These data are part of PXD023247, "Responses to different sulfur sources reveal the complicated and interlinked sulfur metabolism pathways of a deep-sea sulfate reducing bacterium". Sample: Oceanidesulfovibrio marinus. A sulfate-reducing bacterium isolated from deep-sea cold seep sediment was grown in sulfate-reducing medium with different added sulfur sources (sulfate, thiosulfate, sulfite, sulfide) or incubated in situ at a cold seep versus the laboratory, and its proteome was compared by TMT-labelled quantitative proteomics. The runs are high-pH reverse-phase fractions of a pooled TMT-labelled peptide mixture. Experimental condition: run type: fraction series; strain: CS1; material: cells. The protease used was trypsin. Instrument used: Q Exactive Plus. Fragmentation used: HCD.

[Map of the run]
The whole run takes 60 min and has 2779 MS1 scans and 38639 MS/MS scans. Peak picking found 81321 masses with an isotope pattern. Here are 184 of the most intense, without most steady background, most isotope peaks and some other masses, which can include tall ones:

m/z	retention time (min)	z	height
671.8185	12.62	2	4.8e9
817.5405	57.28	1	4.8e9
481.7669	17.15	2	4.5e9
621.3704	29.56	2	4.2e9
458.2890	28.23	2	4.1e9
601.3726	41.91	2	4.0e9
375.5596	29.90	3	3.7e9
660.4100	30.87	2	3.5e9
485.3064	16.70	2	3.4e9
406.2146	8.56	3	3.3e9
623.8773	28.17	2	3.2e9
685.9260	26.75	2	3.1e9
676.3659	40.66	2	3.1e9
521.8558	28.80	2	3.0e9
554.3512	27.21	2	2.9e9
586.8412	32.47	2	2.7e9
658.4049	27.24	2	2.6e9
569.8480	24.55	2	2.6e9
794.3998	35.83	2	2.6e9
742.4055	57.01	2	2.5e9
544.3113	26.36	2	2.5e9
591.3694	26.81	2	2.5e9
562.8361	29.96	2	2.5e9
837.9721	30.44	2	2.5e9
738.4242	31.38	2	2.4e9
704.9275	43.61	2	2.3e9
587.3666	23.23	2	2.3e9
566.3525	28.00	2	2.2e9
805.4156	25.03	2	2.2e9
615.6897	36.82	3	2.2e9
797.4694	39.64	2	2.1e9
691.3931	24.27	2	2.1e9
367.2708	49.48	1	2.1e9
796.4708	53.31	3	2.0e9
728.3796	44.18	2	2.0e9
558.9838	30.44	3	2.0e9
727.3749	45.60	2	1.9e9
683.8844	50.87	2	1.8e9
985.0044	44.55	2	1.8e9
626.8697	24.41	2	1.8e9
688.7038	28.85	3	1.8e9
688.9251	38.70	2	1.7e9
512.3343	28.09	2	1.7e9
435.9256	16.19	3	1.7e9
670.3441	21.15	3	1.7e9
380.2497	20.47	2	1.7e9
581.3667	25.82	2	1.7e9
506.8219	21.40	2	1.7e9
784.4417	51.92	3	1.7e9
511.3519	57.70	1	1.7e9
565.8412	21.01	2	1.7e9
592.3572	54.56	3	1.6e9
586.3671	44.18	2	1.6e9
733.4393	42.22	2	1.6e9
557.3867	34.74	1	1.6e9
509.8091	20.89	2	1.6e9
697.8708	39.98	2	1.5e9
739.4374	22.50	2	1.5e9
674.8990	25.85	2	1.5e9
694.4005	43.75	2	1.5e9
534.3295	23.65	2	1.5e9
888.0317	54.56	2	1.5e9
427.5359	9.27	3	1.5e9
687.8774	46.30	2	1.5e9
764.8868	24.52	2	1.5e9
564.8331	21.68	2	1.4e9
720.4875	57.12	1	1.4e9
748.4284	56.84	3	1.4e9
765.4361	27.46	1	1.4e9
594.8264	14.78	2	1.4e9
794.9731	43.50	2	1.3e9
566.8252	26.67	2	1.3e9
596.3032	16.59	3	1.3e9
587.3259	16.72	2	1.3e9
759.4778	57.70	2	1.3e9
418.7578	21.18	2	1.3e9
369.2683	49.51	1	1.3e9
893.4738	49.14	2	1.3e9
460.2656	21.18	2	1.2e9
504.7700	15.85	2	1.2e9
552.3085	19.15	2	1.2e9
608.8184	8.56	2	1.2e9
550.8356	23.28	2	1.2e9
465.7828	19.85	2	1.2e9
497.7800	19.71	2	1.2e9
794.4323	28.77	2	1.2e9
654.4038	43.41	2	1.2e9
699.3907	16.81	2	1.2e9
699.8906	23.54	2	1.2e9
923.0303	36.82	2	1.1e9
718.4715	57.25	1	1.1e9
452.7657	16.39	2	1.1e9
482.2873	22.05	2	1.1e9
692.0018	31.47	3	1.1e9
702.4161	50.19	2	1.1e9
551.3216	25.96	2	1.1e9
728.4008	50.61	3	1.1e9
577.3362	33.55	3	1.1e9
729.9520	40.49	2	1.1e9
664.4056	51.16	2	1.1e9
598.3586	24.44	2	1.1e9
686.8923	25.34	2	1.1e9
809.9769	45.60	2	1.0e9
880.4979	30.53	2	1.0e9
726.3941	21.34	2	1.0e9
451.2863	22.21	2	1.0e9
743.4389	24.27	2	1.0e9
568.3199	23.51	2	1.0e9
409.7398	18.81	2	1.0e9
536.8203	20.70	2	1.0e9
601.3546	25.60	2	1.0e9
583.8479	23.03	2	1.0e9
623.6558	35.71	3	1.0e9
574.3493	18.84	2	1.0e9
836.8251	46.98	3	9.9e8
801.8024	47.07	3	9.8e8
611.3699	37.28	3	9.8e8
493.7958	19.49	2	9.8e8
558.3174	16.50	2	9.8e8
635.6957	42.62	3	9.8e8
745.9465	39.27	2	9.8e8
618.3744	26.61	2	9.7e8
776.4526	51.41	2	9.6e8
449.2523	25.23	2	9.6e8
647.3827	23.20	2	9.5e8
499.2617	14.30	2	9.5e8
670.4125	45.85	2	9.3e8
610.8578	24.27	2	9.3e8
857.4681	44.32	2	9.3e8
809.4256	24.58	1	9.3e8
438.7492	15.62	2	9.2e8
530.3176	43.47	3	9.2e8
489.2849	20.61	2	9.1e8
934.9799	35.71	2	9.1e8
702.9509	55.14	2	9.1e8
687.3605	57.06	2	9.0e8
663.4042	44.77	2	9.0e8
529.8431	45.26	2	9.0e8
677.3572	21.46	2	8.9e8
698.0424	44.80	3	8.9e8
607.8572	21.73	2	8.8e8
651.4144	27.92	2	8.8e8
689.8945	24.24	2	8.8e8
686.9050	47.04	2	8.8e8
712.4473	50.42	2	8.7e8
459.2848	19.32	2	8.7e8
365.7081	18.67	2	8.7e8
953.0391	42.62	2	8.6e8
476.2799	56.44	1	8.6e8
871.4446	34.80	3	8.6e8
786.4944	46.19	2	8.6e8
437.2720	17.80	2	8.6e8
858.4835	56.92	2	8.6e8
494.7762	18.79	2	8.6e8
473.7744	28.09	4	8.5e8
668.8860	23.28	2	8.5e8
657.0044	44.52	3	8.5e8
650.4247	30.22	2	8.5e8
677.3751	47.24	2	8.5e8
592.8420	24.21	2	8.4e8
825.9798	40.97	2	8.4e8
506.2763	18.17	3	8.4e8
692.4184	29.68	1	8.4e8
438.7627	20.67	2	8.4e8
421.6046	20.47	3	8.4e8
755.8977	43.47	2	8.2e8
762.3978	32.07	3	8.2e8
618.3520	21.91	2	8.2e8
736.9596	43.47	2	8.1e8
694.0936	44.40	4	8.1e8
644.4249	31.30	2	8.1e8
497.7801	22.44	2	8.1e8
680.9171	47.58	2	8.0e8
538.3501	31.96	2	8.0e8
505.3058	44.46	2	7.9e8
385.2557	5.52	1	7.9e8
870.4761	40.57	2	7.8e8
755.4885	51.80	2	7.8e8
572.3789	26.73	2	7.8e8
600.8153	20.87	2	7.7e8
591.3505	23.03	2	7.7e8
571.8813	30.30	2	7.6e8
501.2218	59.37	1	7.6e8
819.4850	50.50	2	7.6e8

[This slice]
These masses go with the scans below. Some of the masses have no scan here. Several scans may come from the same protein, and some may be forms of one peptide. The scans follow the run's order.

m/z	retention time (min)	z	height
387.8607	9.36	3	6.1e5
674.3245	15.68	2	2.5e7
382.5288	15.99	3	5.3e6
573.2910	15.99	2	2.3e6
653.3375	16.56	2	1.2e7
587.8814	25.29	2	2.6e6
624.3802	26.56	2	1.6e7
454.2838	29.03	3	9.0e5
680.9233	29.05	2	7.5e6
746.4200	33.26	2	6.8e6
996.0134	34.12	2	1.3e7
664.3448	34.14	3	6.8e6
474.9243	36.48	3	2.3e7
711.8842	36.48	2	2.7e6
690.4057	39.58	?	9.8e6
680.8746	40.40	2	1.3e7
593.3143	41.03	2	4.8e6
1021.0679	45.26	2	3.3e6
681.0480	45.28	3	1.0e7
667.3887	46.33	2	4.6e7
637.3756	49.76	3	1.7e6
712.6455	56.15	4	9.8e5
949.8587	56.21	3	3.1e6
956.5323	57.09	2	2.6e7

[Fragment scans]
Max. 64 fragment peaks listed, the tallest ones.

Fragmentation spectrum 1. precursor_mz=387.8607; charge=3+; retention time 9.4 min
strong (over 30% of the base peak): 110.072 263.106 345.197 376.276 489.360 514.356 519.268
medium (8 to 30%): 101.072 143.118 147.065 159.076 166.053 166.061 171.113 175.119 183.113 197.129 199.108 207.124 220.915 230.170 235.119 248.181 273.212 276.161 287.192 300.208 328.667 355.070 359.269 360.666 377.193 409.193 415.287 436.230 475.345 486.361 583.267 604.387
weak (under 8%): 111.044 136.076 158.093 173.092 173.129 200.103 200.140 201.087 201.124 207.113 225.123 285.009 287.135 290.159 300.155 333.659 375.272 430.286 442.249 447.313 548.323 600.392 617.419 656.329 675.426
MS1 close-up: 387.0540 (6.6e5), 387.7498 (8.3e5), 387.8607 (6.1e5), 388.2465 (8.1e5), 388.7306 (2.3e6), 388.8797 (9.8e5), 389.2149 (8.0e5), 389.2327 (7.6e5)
Plausible peptides:
- [+229.1629]-DPHM[+15.9949]FNR [0.99]
Matched peaks: 110.072 (H immonium), 158.093 (y1-17), 175.119 (y1), 230.170 (whole tag), 290.159 (b3^2), 328.667 (y5-64^2), 345.197 (b1), 360.666 (y5^2), 377.193 (y6-64^2), 409.193 (y6^2), 436.230 (y3), 442.249 (b2), 519.268 (y4-64), 583.267 (y4), 656.329 (y5-64)

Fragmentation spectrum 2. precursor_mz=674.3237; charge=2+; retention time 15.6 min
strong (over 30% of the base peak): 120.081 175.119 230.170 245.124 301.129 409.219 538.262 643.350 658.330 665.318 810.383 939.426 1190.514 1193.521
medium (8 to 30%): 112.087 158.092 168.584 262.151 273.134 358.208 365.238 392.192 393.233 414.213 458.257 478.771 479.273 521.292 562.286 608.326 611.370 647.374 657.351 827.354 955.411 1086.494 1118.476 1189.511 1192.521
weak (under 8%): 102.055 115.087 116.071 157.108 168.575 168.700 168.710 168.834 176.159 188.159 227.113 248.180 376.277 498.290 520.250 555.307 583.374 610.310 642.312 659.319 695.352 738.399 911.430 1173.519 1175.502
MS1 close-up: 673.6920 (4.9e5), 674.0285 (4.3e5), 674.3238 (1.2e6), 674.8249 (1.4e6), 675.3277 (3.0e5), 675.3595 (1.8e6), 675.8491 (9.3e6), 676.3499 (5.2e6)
Plausible peptides:
- [+229.1629]-YQSSDEFSR [0.99]
Matched peaks: 102.055 (E immonium), 112.087 (R-17 immonium), 120.081 (F immonium), 157.108 (y1-18), 158.092 (y1-17), 175.119 (y1), 230.170 (whole tag), 245.124 (y2-17), 262.151 (y2), 365.238 (a1), 392.192 (y3-17), 393.233 (b1), 409.219 (y3), 520.250 (y4-18), 521.292 (b2), 538.262 (y4), 608.326 (b3), 665.318 (precursor-18^2), 695.352 (b4), 810.383 (b5), 827.354 (y7), 911.430 (a6), 939.426 (b6), 955.411 (y8), 1086.494 (b7), 1173.519 (b8)

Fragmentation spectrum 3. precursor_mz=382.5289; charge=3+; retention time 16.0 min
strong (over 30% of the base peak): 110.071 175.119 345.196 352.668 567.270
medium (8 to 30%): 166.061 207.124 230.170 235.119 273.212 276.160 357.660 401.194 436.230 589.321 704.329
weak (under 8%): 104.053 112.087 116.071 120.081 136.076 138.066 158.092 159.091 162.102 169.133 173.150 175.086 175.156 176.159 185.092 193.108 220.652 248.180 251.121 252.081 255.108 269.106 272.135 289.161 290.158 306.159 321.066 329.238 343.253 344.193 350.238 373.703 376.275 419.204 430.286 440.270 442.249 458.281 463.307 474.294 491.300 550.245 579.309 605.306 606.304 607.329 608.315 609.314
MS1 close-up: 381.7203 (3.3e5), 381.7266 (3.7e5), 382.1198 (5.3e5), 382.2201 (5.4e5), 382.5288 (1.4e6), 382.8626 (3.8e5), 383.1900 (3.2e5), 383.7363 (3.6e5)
Against scan 1, this peptide measures about 16.00 Da lighter. Shared peaks include that scan's b1, b2, b3^2, y1 and y3. Shifted by that mass, divided by the ion's charge: scan 1's y4 to 567.270, y5^2 to 352.668, y6^2 to 401.194.
Plausible peptides:
- [+229.1629]-DPHMFNR [0.99]
Matched peaks: 104.053 (M immonium), 110.071 (H immonium), 112.087 (R-17 immonium), 120.081 (F immonium), 158.092 (y1-17), 175.119 (y1), 207.124 (int. PH-28), 230.170 (whole tag), 235.119 (int. PH), 269.106 (int. HM), 272.135 (y2-17), 289.161 (y2), 290.158 (b3^2), 345.196 (b1), 352.668 (y5^2), 401.194 (y6^2), 419.204 (y3-17), 436.230 (y3), 442.249 (b2), 550.245 (y4-17), 567.270 (y4), 579.309 (b3), 704.329 (y5)

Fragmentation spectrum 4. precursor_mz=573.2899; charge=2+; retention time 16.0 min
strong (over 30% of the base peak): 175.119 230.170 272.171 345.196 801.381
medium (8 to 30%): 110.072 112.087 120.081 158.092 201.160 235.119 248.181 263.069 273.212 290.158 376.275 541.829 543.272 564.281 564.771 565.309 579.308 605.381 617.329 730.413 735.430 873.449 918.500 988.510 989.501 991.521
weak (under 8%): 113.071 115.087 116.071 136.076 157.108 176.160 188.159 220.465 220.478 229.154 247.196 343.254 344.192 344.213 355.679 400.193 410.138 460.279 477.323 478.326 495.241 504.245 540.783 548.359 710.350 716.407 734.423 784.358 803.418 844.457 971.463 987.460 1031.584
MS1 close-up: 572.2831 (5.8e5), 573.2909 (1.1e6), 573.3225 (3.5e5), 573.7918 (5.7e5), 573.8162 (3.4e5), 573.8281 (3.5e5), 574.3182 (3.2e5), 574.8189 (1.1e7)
Same neutral mass as scan 3, in a different charge state and at about the same time. The peaks in common include scan 3's b1, b3 and y1.
Plausible peptides:
- [+229.1629]-DPHMFNR [0.90]
Matched peaks: 110.072 (H immonium), 112.087 (R-17 immonium), 120.081 (F immonium), 157.108 (y1-18), 158.092 (y1-17), 175.119 (y1), 230.170 (whole tag), 235.119 (int. PH), 345.196 (b1), 355.679 (b4^2), 564.281 (precursor-18^2), 564.771 (precursor-17^2), 579.308 (b3), 710.350 (b4), 784.358 (y6-17), 801.381 (y6), 971.463 (b6)
Further peaks fit a co-eluting peptide: [+229.1629]-NC[+57.0215]LINQR (2+, m/z 573.82): 504.245 (b2), 617.329 (b3), 730.413 (b4), 803.418 (y6), 844.457 (b5)

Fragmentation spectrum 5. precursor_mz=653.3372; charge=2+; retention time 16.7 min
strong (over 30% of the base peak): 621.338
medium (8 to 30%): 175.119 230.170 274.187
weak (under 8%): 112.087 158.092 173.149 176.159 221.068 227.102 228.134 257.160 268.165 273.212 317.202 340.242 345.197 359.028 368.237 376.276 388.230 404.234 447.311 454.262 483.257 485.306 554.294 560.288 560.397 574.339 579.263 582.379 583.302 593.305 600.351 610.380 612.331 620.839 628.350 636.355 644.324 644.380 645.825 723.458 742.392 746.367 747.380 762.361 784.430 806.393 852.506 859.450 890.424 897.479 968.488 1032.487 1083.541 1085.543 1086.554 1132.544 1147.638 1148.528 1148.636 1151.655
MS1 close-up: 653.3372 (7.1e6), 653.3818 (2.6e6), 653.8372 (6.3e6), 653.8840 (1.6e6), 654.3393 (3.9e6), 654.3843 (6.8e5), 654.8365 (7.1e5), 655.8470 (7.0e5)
Plausible peptides: unknown
Seems to contain ions of: [+229.1629]-SHEYLAK[+229.1629] (2+, m/z 653.38): 376.276 (y1), 447.311 (y2), 454.262 (b2), 560.397 (y3), 583.302 (b3), 723.458 (y4), 746.367 (b4), 852.506 (y5), 859.450 (b5)

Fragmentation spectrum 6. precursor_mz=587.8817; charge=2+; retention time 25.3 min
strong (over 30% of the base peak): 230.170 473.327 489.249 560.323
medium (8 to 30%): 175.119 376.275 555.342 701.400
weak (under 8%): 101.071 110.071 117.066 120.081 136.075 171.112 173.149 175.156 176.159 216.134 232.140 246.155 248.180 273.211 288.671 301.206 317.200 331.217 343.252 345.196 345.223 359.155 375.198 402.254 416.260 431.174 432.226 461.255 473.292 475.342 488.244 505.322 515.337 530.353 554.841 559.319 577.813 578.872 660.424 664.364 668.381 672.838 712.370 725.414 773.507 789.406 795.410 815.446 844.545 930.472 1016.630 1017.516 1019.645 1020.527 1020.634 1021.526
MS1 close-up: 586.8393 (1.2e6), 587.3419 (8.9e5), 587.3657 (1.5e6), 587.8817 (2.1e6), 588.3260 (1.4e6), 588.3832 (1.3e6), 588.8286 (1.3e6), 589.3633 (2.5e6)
Plausible peptides:
- [+229.1629]-TALANVK[+229.1629] [0.90]
Matched peaks: 230.170 (whole tag), 331.217 (b1), 376.275 (y1), 402.254 (b2), 475.342 (y2), 515.337 (b3), 578.872 (precursor-18^2), 660.424 (y4), 773.507 (y5), 844.545 (y6)

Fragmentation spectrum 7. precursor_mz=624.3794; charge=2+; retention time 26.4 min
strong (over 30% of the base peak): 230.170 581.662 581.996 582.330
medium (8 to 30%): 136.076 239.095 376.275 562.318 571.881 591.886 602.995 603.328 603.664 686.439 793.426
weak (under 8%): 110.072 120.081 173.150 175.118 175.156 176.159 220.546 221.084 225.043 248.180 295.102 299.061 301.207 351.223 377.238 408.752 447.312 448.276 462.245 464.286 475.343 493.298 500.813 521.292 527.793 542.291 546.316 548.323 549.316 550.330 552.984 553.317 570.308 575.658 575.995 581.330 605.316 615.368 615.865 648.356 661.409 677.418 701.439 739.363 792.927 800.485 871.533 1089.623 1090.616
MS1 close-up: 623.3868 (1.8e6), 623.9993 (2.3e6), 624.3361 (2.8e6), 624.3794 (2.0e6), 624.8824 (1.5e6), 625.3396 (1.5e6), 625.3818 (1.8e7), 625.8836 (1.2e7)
Plausible peptides:
- [+229.1629]-FANPAAAK[+229.1629] [0.90]
Matched peaks: 120.081 (F immonium), 230.170 (whole tag), 376.275 (y1), 377.238 (b1), 447.312 (y2), 448.276 (b2), 562.318 (b3), 615.368 (precursor-18^2), 615.865 (precursor-17^2), 686.439 (y5), 800.485 (y6)

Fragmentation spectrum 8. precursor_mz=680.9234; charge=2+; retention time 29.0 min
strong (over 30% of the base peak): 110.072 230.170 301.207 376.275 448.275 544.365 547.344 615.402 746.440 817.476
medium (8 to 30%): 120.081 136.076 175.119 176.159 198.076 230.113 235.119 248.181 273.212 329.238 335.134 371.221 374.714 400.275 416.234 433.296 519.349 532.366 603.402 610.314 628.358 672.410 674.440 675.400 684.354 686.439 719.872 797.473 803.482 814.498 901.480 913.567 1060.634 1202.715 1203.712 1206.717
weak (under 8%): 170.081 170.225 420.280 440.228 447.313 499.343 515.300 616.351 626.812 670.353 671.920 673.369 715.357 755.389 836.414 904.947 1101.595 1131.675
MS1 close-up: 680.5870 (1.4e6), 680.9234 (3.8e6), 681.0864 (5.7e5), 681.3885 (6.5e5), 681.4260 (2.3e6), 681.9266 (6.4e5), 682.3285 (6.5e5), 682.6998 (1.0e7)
Plausible peptides:
- [+229.1629]-AFVQAAPAK[+229.1629] [0.99]
Matched peaks: 120.081 (F immonium), 230.170 (whole tag), 273.212 (a1), 301.207 (b1), 376.275 (y1), 420.280 (a2), 447.313 (y2), 448.275 (b2), 519.349 (a3), 544.365 (y3), 547.344 (b3), 615.402 (y4), 671.920 (precursor-18^2), 672.410 (precursor-17^2), 675.400 (b4), 686.439 (y5), 746.440 (b5), 797.473 (y6-17), 814.498 (y6), 817.476 (b6), 913.567 (y7), 1060.634 (y8)

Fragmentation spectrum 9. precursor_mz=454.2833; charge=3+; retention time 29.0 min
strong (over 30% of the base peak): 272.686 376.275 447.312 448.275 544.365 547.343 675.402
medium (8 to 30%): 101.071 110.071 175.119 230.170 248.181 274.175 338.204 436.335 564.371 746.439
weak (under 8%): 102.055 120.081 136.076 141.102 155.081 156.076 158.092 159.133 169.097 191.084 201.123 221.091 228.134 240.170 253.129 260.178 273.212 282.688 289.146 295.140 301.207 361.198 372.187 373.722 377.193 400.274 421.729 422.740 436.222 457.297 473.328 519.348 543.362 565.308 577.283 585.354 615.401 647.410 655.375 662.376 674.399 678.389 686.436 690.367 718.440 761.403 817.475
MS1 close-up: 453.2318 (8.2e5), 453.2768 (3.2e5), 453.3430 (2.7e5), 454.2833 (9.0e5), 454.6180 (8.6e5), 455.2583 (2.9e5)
The same neutral mass as scan 8, at another charge and at about the same time. Recurring here: scan 8's b4, b5, b6, y1, y2, y3, y4 and y5.
Plausible peptides:
- [+229.1629]-AFVQAAPAK[+229.1629] [0.99]
Matched peaks: 101.071 (Q immonium), 120.081 (F immonium), 141.102 (int. AP-28), 169.097 (int. AP), 228.134 (int. VQ), 230.170 (whole tag), 272.686 (y3^2), 273.212 (a1), 301.207 (b1), 376.275 (y1), 447.312 (y2), 448.275 (b2), 519.348 (a3), 544.365 (y3), 547.343 (b3), 615.401 (y4), 647.410 (a4), 675.402 (b4), 686.436 (y5), 718.440 (a5), 746.439 (b5), 817.475 (b6)

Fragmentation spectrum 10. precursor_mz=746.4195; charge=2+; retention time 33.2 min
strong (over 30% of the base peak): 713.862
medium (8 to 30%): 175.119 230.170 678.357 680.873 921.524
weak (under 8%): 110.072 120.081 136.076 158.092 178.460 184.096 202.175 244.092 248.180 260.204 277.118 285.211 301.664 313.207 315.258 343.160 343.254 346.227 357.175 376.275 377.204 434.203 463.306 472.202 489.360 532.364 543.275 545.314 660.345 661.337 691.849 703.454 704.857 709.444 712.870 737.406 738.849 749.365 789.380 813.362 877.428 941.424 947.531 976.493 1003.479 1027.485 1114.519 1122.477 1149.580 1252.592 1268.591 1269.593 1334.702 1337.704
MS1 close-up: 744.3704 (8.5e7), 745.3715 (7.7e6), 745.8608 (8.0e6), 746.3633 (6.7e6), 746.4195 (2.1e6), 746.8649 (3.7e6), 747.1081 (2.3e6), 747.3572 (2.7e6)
Plausible peptides:
- [+229.1629]-LSDEDVDLK[+229.1629] [0.90]
Matched peaks: 230.170 (whole tag), 315.258 (a1), 343.254 (b1), 376.275 (y1), 489.360 (y2), 545.314 (b3), 703.454 (y4), 737.406 (precursor-18^2), 789.380 (b5), 947.531 (y6), 1003.479 (b7), 1149.580 (y8)

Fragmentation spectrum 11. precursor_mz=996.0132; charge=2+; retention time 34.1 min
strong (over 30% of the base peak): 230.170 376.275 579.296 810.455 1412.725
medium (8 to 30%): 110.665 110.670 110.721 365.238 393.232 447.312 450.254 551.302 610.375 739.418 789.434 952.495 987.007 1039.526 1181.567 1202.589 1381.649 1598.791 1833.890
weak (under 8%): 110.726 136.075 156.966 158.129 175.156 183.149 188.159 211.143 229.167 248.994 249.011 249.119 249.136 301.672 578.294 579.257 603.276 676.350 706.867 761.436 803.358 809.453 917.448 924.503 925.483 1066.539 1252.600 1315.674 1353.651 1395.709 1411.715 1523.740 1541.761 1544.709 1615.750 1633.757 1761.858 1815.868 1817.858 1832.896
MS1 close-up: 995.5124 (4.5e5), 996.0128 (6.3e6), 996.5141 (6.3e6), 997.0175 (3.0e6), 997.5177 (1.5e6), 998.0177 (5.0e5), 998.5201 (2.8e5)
Plausible peptides:
- [+229.1629]-YGEPLYNDAEYAK[+229.1629] [0.99]
Matched peaks: 136.075 (Y immonium), 183.149 (int. PL-28), 211.143 (int. PL), 230.170 (whole tag), 365.238 (a1), 376.275 (y1), 393.232 (b1), 447.312 (y2), 450.254 (b2), 551.302 (a3), 579.296 (b3), 603.276 (int. PLYND), 610.375 (y3), 676.350 (b4), 706.867 (y10^2), 739.418 (y4), 761.436 (a5), 789.434 (b5), 810.455 (y5), 924.503 (a6), 925.483 (y6), 952.495 (b6), 987.007 (precursor-18^2), 1039.526 (y7), 1066.539 (b7), 1181.567 (b8), 1202.589 (y8), 1252.600 (b9), 1315.674 (y9), 1353.651 (a10), 1381.649 (b10), 1395.709 (y10-17), 1412.725 (y10), 1541.761 (y11), 1544.709 (b11), 1598.791 (y12), 1615.750 (b12)

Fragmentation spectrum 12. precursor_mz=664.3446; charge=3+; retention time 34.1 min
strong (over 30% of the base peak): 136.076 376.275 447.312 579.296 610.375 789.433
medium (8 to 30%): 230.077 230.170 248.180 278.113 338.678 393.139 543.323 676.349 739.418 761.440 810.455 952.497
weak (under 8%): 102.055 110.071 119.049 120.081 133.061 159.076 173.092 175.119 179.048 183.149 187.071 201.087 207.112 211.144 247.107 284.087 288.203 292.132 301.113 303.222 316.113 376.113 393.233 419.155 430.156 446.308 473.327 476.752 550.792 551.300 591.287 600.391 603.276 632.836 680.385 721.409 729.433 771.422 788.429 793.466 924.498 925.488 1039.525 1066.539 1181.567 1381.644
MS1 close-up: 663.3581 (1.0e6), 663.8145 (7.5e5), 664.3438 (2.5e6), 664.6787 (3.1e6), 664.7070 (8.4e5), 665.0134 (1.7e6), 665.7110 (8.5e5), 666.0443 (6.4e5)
Same neutral mass as scan 11, at another charge and at about the same time. The peaks in common include scan 11's b10, y1, y2, y3, y4, y5, y6 and y7.
Plausible peptides:
- [+229.1629]-YGEPLYNDAEYAK[+229.1629] [0.99]
Matched peaks: 102.055 (E immonium), 136.076 (Y immonium), 159.076 (int. GE-28), 173.092 (int. AE-28), 183.149 (int. PL-28), 187.071 (int. GE), 201.087 (int. AE), 211.144 (int. PL), 230.077 (int. ND), 230.170 (whole tag), 278.113 (int. YN), 301.113 (int. NDA), 316.113 (int. DAE), 376.275 (y1), 393.139 (int. YND), 393.233 (b1), 430.156 (int. NDAE), 447.312 (y2), 551.300 (a3), 579.296 (b3), 603.276 (int. PLYND), 610.375 (y3), 676.349 (b4), 721.409 (y4-18), 739.418 (y4), 761.440 (a5), 771.422 (b5-18), 789.433 (b5), 810.455 (y5), 924.498 (a6), 925.488 (y6), 952.497 (b6), 1039.525 (y7), 1066.539 (b7), 1181.567 (b8), 1381.644 (b10)
Further peaks fit a co-eluting peptide: [+229.1629]-ALSVENQEVIHPLTGR (3+, m/z 664.71): 175.119 (y1), 543.323 (y5), 600.391 (b4), 680.385 (y6), 729.433 (b5), 793.466 (y7)

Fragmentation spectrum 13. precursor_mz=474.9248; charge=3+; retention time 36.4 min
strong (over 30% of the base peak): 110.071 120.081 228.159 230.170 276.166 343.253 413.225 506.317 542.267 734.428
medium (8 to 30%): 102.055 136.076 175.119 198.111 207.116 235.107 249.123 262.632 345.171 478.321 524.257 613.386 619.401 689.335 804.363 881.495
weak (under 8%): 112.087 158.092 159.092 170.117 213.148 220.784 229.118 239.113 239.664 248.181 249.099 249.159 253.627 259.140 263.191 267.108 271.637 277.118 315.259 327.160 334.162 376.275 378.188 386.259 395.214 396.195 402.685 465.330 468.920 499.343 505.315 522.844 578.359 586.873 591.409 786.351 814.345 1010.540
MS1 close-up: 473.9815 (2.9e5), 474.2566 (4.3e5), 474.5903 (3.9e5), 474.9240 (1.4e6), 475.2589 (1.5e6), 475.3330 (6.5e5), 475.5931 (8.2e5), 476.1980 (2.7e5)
Plausible peptides:
- [+229.1629]-LYIDFEHTR [0.99]
Matched peaks: 102.055 (E immonium), 110.071 (H immonium), 112.087 (R-17 immonium), 120.081 (F immonium), 136.076 (Y immonium), 158.092 (y1-17), 175.119 (y1), 198.111 (y3-18^2), 207.116 (y3^2), 229.118 (int. ID), 230.170 (whole tag), 239.113 (int. HT), 249.099 (int. EH-18), 249.123 (int. FE-28), 259.140 (y2-17), 262.632 (y4-18^2), 267.108 (int. EH), 271.637 (y4^2), 276.166 (y2), 277.118 (int. FE), 315.259 (a1), 343.253 (b1), 345.171 (y5^2), 395.214 (y3-18), 396.195 (y3-17), 402.685 (y6^2), 413.225 (y3), 468.920 (precursor-18^3), 478.321 (a2), 506.317 (b2), 524.257 (y4-18), 542.267 (y4), 591.409 (a3), 619.401 (b3), 689.335 (y5), 734.428 (b4), 786.351 (y6-18), 804.363 (y6), 881.495 (b5), 1010.540 (b6)

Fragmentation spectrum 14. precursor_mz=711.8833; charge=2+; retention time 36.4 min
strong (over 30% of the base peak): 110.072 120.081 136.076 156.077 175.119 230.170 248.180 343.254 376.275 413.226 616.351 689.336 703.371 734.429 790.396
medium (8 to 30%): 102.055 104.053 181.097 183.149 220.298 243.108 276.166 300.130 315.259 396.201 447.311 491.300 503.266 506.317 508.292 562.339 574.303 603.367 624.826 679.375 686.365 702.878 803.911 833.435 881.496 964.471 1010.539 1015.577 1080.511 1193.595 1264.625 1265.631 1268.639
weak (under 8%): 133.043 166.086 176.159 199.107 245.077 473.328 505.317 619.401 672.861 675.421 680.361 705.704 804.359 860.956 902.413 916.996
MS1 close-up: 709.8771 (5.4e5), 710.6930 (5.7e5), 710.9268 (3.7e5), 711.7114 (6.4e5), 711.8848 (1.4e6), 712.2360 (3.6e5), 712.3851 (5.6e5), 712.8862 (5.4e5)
Same neutral mass as scan 13, at another charge and at about the same time. The peaks in common include scan 13's b4, b5, b6, y1, y2, y3, y5 and y6.
Plausible peptides:
- [+229.1629]-LYIDFEHTR [0.99]
Matched peaks: 102.055 (E immonium), 110.072 (H immonium), 120.081 (F immonium), 136.076 (Y immonium), 175.119 (y1), 230.170 (whole tag), 276.166 (y2), 315.259 (a1), 343.254 (b1), 396.201 (y3-17), 413.226 (y3), 506.317 (b2), 574.303 (b7^2), 619.401 (b3), 624.826 (b8^2), 689.336 (y5), 702.878 (precursor-18^2), 703.371 (precursor-17^2), 734.429 (b4), 804.359 (y6), 881.496 (b5), 1010.539 (b6), 1080.511 (y8)

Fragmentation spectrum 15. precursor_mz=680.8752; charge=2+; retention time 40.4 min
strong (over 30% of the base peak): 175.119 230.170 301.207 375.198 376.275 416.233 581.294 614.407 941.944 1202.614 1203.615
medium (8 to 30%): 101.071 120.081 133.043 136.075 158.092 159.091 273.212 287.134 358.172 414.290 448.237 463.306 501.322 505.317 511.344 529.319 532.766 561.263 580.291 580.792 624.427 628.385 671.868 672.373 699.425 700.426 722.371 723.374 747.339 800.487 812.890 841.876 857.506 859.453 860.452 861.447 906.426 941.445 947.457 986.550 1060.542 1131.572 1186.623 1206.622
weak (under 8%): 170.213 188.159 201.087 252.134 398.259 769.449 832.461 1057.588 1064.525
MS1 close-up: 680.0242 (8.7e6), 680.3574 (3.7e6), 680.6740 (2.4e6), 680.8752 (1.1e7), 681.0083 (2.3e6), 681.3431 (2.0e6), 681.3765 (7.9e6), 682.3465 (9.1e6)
Plausible peptides:
- [+229.1629]-ALSLWGEAER [0.99]
Matched peaks: 158.092 (y1-17), 159.091 (W immonium), 175.119 (y1), 230.170 (whole tag), 273.212 (a1), 287.134 (y2-17), 301.207 (b1), 358.172 (y3-17), 375.198 (y3), 414.290 (b2), 501.322 (b3), 561.263 (y5), 614.407 (b4), 671.868 (precursor-18^2), 672.373 (precursor-18^2 M+1), 747.339 (y6), 800.487 (b5), 857.506 (b6), 947.457 (y8), 986.550 (b7), 1057.588 (b8), 1060.542 (y9), 1186.623 (b9)

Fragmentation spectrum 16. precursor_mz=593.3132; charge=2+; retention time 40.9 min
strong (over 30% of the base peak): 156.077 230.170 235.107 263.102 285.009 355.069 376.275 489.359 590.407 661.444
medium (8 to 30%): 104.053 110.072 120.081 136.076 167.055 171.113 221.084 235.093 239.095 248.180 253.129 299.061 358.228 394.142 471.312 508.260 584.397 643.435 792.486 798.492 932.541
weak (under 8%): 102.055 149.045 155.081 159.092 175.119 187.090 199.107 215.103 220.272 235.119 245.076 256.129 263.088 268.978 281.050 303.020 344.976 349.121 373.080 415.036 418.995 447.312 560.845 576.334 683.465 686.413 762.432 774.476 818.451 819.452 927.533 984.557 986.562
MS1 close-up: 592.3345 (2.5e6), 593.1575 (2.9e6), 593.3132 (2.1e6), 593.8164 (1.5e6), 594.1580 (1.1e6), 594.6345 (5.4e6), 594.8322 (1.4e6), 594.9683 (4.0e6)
Plausible peptides:
- DFMMATLK[+229.1629] [0.99]
Matched peaks: 104.053 (M immonium), 120.081 (F immonium), 230.170 (whole tag), 235.093 (int. MM-28), 235.107 (a2), 263.088 (int. MM), 263.102 (b2), 376.275 (y1), 394.142 (b3), 489.359 (y2), 590.407 (y3), 643.435 (y4-18), 661.444 (y4), 774.476 (y5-18), 792.486 (y5)

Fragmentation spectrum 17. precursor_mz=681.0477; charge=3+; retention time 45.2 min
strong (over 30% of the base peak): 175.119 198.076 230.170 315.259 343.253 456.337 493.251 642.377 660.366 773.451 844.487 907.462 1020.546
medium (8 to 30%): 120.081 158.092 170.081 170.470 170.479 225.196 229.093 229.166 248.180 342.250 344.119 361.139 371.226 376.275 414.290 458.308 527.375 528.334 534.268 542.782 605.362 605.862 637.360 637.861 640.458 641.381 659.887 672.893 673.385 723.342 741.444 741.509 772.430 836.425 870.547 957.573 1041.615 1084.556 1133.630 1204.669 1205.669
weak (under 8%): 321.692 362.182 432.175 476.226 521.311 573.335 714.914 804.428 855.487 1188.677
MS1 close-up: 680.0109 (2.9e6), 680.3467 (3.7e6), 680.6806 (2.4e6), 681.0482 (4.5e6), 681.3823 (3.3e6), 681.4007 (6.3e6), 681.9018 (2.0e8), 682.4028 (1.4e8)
Plausible peptides:
- [+229.1629]-LANNVNNDLAISDGILR [0.99]
Matched peaks: 158.092 (y1-17), 175.119 (y1), 230.170 (whole tag), 315.259 (a1), 343.253 (b1), 344.119 (int. NND), 414.290 (b2), 458.308 (y4), 528.334 (b3), 573.335 (y5), 642.377 (b4), 660.366 (y6), 741.444 (b5), 773.451 (y7), 844.487 (y8), 855.487 (b6), 957.573 (y9), 1084.556 (b8)
Further peaks fit a co-eluting peptide: [+229.1629]-ILAITENGFR (2+, m/z 681.90): 456.337 (b2), 493.251 (y4), 527.375 (b3), 640.458 (b4), 723.342 (y6), 741.509 (b5), 836.425 (y7), 870.547 (b6), 907.462 (y8), 1020.546 (y9), 1041.615 (b8), 1188.677 (b9)

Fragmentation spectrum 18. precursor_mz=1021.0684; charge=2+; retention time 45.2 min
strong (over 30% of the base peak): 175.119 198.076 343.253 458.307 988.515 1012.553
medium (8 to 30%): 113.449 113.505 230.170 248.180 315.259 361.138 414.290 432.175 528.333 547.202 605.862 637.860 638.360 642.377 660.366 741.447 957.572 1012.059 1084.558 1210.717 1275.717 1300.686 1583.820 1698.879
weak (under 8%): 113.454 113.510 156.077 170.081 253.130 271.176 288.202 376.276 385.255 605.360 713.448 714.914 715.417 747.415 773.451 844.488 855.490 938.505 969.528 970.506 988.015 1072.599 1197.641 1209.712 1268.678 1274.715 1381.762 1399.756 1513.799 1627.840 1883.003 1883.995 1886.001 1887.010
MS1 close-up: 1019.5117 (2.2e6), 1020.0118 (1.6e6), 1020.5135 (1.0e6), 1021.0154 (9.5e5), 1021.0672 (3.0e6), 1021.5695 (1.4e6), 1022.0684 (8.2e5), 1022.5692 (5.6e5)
The same neutral mass as scan 17, in a different charge state and at about the same time. The peaks in common include that scan's b6, b8, y1, y4, y6, y7, y8 and y9.
Plausible peptides:
- [+229.1629]-LANNVNNDLAISDGILR [0.99]
Matched peaks: 175.119 (y1), 230.170 (whole tag), 271.176 (y2-17), 288.202 (y2), 315.259 (a1), 343.253 (b1), 414.290 (b2), 458.307 (y4), 528.333 (b3), 642.377 (b4), 660.366 (y6), 713.448 (a5), 741.447 (b5), 773.451 (y7), 844.488 (y8), 855.490 (b6), 957.572 (y9), 969.528 (b7), 1012.059 (precursor-18^2), 1012.553 (precursor-17^2), 1072.599 (y10), 1084.558 (b8), 1197.641 (b9), 1268.678 (b10), 1300.686 (y12), 1381.762 (b11), 1399.756 (y13), 1513.799 (y14), 1583.820 (b13), 1627.840 (y15), 1698.879 (y16)

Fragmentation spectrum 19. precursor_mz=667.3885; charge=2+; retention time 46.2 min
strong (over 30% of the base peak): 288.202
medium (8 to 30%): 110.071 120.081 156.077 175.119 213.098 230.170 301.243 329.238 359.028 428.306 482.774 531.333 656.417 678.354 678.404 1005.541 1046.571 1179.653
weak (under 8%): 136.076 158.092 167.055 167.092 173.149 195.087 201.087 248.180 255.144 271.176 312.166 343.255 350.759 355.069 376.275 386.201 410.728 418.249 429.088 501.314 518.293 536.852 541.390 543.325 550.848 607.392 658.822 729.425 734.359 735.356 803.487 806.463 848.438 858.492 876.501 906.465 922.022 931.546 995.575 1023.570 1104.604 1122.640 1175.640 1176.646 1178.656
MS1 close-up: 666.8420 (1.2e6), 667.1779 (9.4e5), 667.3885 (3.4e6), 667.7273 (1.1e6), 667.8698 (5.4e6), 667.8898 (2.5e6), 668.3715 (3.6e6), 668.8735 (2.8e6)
Plausible peptides:
- [+229.1629]-VVLDFQDIR [0.99]
Matched peaks: 120.081 (F immonium), 158.092 (y1-17), 175.119 (y1), 230.170 (whole tag), 271.176 (y2-17), 288.202 (y2), 301.243 (a1), 329.238 (b1), 386.201 (y3-17), 428.306 (b2), 541.390 (b3), 656.417 (b4), 678.354 (y5), 803.487 (b5), 906.465 (y7), 931.546 (b6), 1005.541 (y8), 1046.571 (b7)

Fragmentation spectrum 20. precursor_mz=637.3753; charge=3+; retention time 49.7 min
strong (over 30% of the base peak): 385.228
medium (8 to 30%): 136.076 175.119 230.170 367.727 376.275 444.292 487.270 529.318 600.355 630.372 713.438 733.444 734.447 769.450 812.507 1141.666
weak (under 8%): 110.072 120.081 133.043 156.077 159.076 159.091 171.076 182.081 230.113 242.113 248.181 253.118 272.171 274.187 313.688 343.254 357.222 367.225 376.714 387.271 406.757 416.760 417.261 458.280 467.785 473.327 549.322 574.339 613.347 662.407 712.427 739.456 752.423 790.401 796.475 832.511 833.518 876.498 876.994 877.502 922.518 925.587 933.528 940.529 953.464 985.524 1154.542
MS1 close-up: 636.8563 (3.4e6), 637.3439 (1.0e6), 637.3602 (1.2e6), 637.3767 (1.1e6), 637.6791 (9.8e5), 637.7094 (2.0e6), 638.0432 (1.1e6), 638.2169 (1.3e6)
Plausible peptides:
- [+229.1629]-AADIIVLTDPMLRPR [0.99]
Matched peaks: 175.119 (y1), 230.170 (whole tag), 272.171 (y2), 376.714 (y6-17^2), 385.228 (y6^2), 487.270 (b3), 600.355 (b4), 712.427 (y12^2), 713.438 (b5), 752.423 (y6-17), 769.450 (y6), 812.507 (b6), 925.587 (b7), 985.524 (y8), 1141.666 (b9)

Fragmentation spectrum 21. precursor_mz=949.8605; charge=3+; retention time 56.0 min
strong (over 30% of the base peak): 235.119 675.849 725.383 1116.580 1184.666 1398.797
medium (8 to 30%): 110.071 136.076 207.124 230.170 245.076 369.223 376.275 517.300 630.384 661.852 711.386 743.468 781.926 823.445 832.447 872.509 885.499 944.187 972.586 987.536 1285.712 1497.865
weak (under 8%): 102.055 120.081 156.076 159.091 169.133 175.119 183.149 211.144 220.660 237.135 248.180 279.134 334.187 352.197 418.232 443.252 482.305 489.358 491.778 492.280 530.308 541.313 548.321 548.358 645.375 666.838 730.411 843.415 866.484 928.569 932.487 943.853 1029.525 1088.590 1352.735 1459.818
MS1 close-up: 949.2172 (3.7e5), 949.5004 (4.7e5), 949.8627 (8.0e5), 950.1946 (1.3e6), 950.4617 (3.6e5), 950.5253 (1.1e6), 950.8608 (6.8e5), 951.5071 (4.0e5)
Plausible peptides:
- [+229.1629]-GMVLIEDEPHVLTPDTLLYIPPR [0.99]
Matched peaks: 102.055 (E immonium), 110.071 (H immonium), 136.076 (Y immonium), 175.119 (y1), 183.149 (int. IP-28), 207.124 (int. PH-28), 211.144 (int. IP), 230.170 (whole tag), 235.119 (int. PH), 237.135 (int. HV), 245.076 (int. ED), 334.187 (int. PHV), 352.197 (y3-17), 369.223 (y3), 418.232 (b2), 443.252 (int. DTLL), 482.305 (y4), 517.300 (b3), 548.321 (int. PHVLT), 630.384 (b4), 645.375 (y5), 666.838 (b10-18^2), 675.849 (b10^2), 725.383 (b11^2), 743.468 (b5), 781.926 (b12^2), 823.445 (b13-18^2), 832.447 (b13^2), 866.484 (y15^2), 872.509 (b6), 943.853 (precursor-18^3), 944.187 (precursor-17^3), 972.586 (y8), 987.536 (b7), 1088.590 (a8), 1116.580 (b8), 1184.666 (y10), 1285.712 (y11), 1398.797 (y12), 1497.865 (y13)

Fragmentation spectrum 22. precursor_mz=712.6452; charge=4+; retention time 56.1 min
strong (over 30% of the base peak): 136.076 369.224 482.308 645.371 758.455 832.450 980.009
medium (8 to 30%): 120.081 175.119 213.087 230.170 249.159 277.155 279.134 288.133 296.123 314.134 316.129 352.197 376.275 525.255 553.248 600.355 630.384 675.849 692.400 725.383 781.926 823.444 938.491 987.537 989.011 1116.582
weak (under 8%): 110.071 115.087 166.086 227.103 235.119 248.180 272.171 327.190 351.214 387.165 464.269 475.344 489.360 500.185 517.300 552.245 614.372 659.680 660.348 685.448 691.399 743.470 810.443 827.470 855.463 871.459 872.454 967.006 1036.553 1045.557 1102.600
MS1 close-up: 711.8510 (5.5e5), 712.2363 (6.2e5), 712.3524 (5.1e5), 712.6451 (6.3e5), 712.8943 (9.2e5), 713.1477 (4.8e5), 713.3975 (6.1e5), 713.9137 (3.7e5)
Same neutral mass as scan 21, at another charge and at about the same time. Shared peaks include that scan's b10^2, b11^2, b12^2, b13^2, y1, y3, y4 and y5.
Plausible peptides:
- [+229.1629]-GMVLIEDEPHVLTPDTLLYIPPR [0.99]
Matched peaks: 110.071 (H immonium), 136.076 (Y immonium), 175.119 (y1), 213.087 (int. PD), 227.103 (int. EP), 230.170 (whole tag), 235.119 (int. PH), 249.159 (int. LY-28), 272.171 (y2), 277.155 (int. LY), 296.123 (int. TPD-18), 314.134 (int. TPD), 351.214 (y3-18), 352.197 (y3-17), 369.224 (y3), 482.308 (y4), 517.300 (b3), 630.384 (b4), 645.371 (y5), 675.849 (b10^2), 725.383 (b11^2), 743.470 (b5), 758.455 (y6), 781.926 (b12^2), 823.444 (b13-18^2), 832.450 (b13^2), 938.491 (b15^2), 980.009 (b16-18^2), 987.537 (b7), 989.011 (b16^2), 1036.553 (b17-18^2), 1045.557 (b17^2), 1116.582 (b8)

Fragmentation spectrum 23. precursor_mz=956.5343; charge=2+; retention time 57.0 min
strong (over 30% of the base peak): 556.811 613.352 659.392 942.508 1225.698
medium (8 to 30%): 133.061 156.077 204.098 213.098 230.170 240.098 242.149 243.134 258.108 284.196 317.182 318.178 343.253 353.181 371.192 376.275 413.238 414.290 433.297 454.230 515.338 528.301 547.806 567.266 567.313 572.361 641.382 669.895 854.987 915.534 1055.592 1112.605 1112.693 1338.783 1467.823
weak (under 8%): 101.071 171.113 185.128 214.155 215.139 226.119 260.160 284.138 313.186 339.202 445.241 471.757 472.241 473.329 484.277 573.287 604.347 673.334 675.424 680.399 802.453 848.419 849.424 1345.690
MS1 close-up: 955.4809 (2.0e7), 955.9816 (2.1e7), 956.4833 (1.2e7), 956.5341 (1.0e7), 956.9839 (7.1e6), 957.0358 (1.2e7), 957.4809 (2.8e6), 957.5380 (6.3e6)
Plausible peptides:
- [+229.1629]-LATGSPGELGLLEQLAN [0.99]
Matched peaks: 101.071 (Q immonium), 133.061 (y1), 204.098 (y2), 230.170 (whole tag), 284.196 (int. LGL), 313.186 (int. QLA), 317.182 (y3), 343.253 (b1), 353.181 (int. LEQ-18), 371.192 (int. LEQ), 413.238 (int. ELGL), 414.290 (b2), 445.241 (y4), 454.230 (int. PGELG), 484.277 (int. LLEQ), 515.338 (b3), 567.313 (int. PGELGL), 572.361 (b4), 641.382 (b5-18), 659.392 (b5), 942.508 (b8), 1055.592 (b9), 1112.605 (b10), 1225.698 (b11), 1338.783 (b12), 1467.823 (b13)

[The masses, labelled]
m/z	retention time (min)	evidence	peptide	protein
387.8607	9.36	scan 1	[+229.1629]-DPHM[+15.9949]FNR	Tetratricopeptide repeat protein (A0A6P1ZE75)
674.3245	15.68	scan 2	[+229.1629]-YQSSDEFSR	N-acetylmuramoyl-L-alanine amidase (A0A6P1ZKT7)
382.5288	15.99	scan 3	[+229.1629]-DPHMFNR	Tetratricopeptide repeat protein (A0A6P1ZE75)
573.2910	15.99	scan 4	[+229.1629]-DPHMFNR	Tetratricopeptide repeat protein (A0A6P1ZE75)
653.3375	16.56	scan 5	unknown	-
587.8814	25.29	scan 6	[+229.1629]-TALANVK[+229.1629]	N-acetylmuramoyl-L-alanine amidase (A0A6P1ZKT7)
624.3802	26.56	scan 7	[+229.1629]-FANPAAAK[+229.1629]	EAL domain-containing protein (A0A6P1ZLF3)
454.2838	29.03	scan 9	[+229.1629]-AFVQAAPAK[+229.1629]	Tetratricopeptide repeat protein (A0A6P1ZE75)
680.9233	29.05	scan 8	[+229.1629]-AFVQAAPAK[+229.1629]	Tetratricopeptide repeat protein (A0A6P1ZE75)
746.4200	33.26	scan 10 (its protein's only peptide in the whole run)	[+229.1629]-LSDEDVDLK[+229.1629]	Efflux RND transporter permease subunit (A0ABX6NK63) (rests on one peptide)
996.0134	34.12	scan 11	[+229.1629]-YGEPLYNDAEYAK[+229.1629]	ABC transporter substrate-binding protein (A0A6P1ZGX9)
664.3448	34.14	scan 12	[+229.1629]-YGEPLYNDAEYAK[+229.1629]	ABC transporter substrate-binding protein (A0A6P1ZGX9)
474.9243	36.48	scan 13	[+229.1629]-LYIDFEHTR	N-acetylmuramoyl-L-alanine amidase (A0A6P1ZKT7)
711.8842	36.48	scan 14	[+229.1629]-LYIDFEHTR	N-acetylmuramoyl-L-alanine amidase (A0A6P1ZKT7)
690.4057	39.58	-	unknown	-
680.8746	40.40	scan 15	[+229.1629]-ALSLWGEAER	Tetratricopeptide repeat protein (A0A6P1ZE75)
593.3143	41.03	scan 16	DFMMATLK[+229.1629]	ABC transporter substrate-binding protein (A0A6P1ZGX9)
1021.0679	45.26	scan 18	[+229.1629]-LANNVNNDLAISDGILR	N-acetylmuramoyl-L-alanine amidase (A0A6P1ZKT7)
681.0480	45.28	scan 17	[+229.1629]-LANNVNNDLAISDGILR	N-acetylmuramoyl-L-alanine amidase (A0A6P1ZKT7)
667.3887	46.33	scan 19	[+229.1629]-VVLDFQDIR	N-acetylmuramoyl-L-alanine amidase (A0A6P1ZKT7)
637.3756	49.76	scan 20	[+229.1629]-AADIIVLTDPMLRPR	EAL domain-containing protein (A0A6P1ZLF3)
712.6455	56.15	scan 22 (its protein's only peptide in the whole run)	[+229.1629]-GMVLIEDEPHVLTPDTLLYIPPR	Cupin domain-containing protein (A0A6P1ZFU3) (rests on one peptide)
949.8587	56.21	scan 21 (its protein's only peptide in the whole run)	[+229.1629]-GMVLIEDEPHVLTPDTLLYIPPR	Cupin domain-containing protein (A0A6P1ZFU3) (rests on one peptide)
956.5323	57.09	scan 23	[+229.1629]-LATGSPGELGLLEQLAN	ABC transporter substrate-binding protein (A0A6P1ZGX9)

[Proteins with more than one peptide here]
- Scans 1, 3, 4, 8, 9 and 15: 3 peptides of Tetratricopeptide repeat protein (DQK91_15020, A0A6P1ZE75). These scans cover residues 86-94, 508-517 and 590-596 of its 872 residues.
- Scans 2, 6, 13, 14, 17, 18 and 19: 5 peptides of N-acetylmuramoyl-L-alanine amidase (DQK91_03325, A0A6P1ZKT7). These scans cover residues 226-234, 262-287, 301-309 and 486-492 of its 649 residues.
- Scans 7 and 20: 2 peptides of EAL domain-containing protein (DQK91_01495, A0A6P1ZLF3). These scans cover residues 98-112 and 235-242 of its 871 residues.
- Scans 11, 12, 16 and 23: 3 peptides of ABC transporter substrate-binding protein (DQK91_15525, A0A6P1ZGX9). These scans cover residues 36-52, 178-185 and 265-277 of its 281 residues.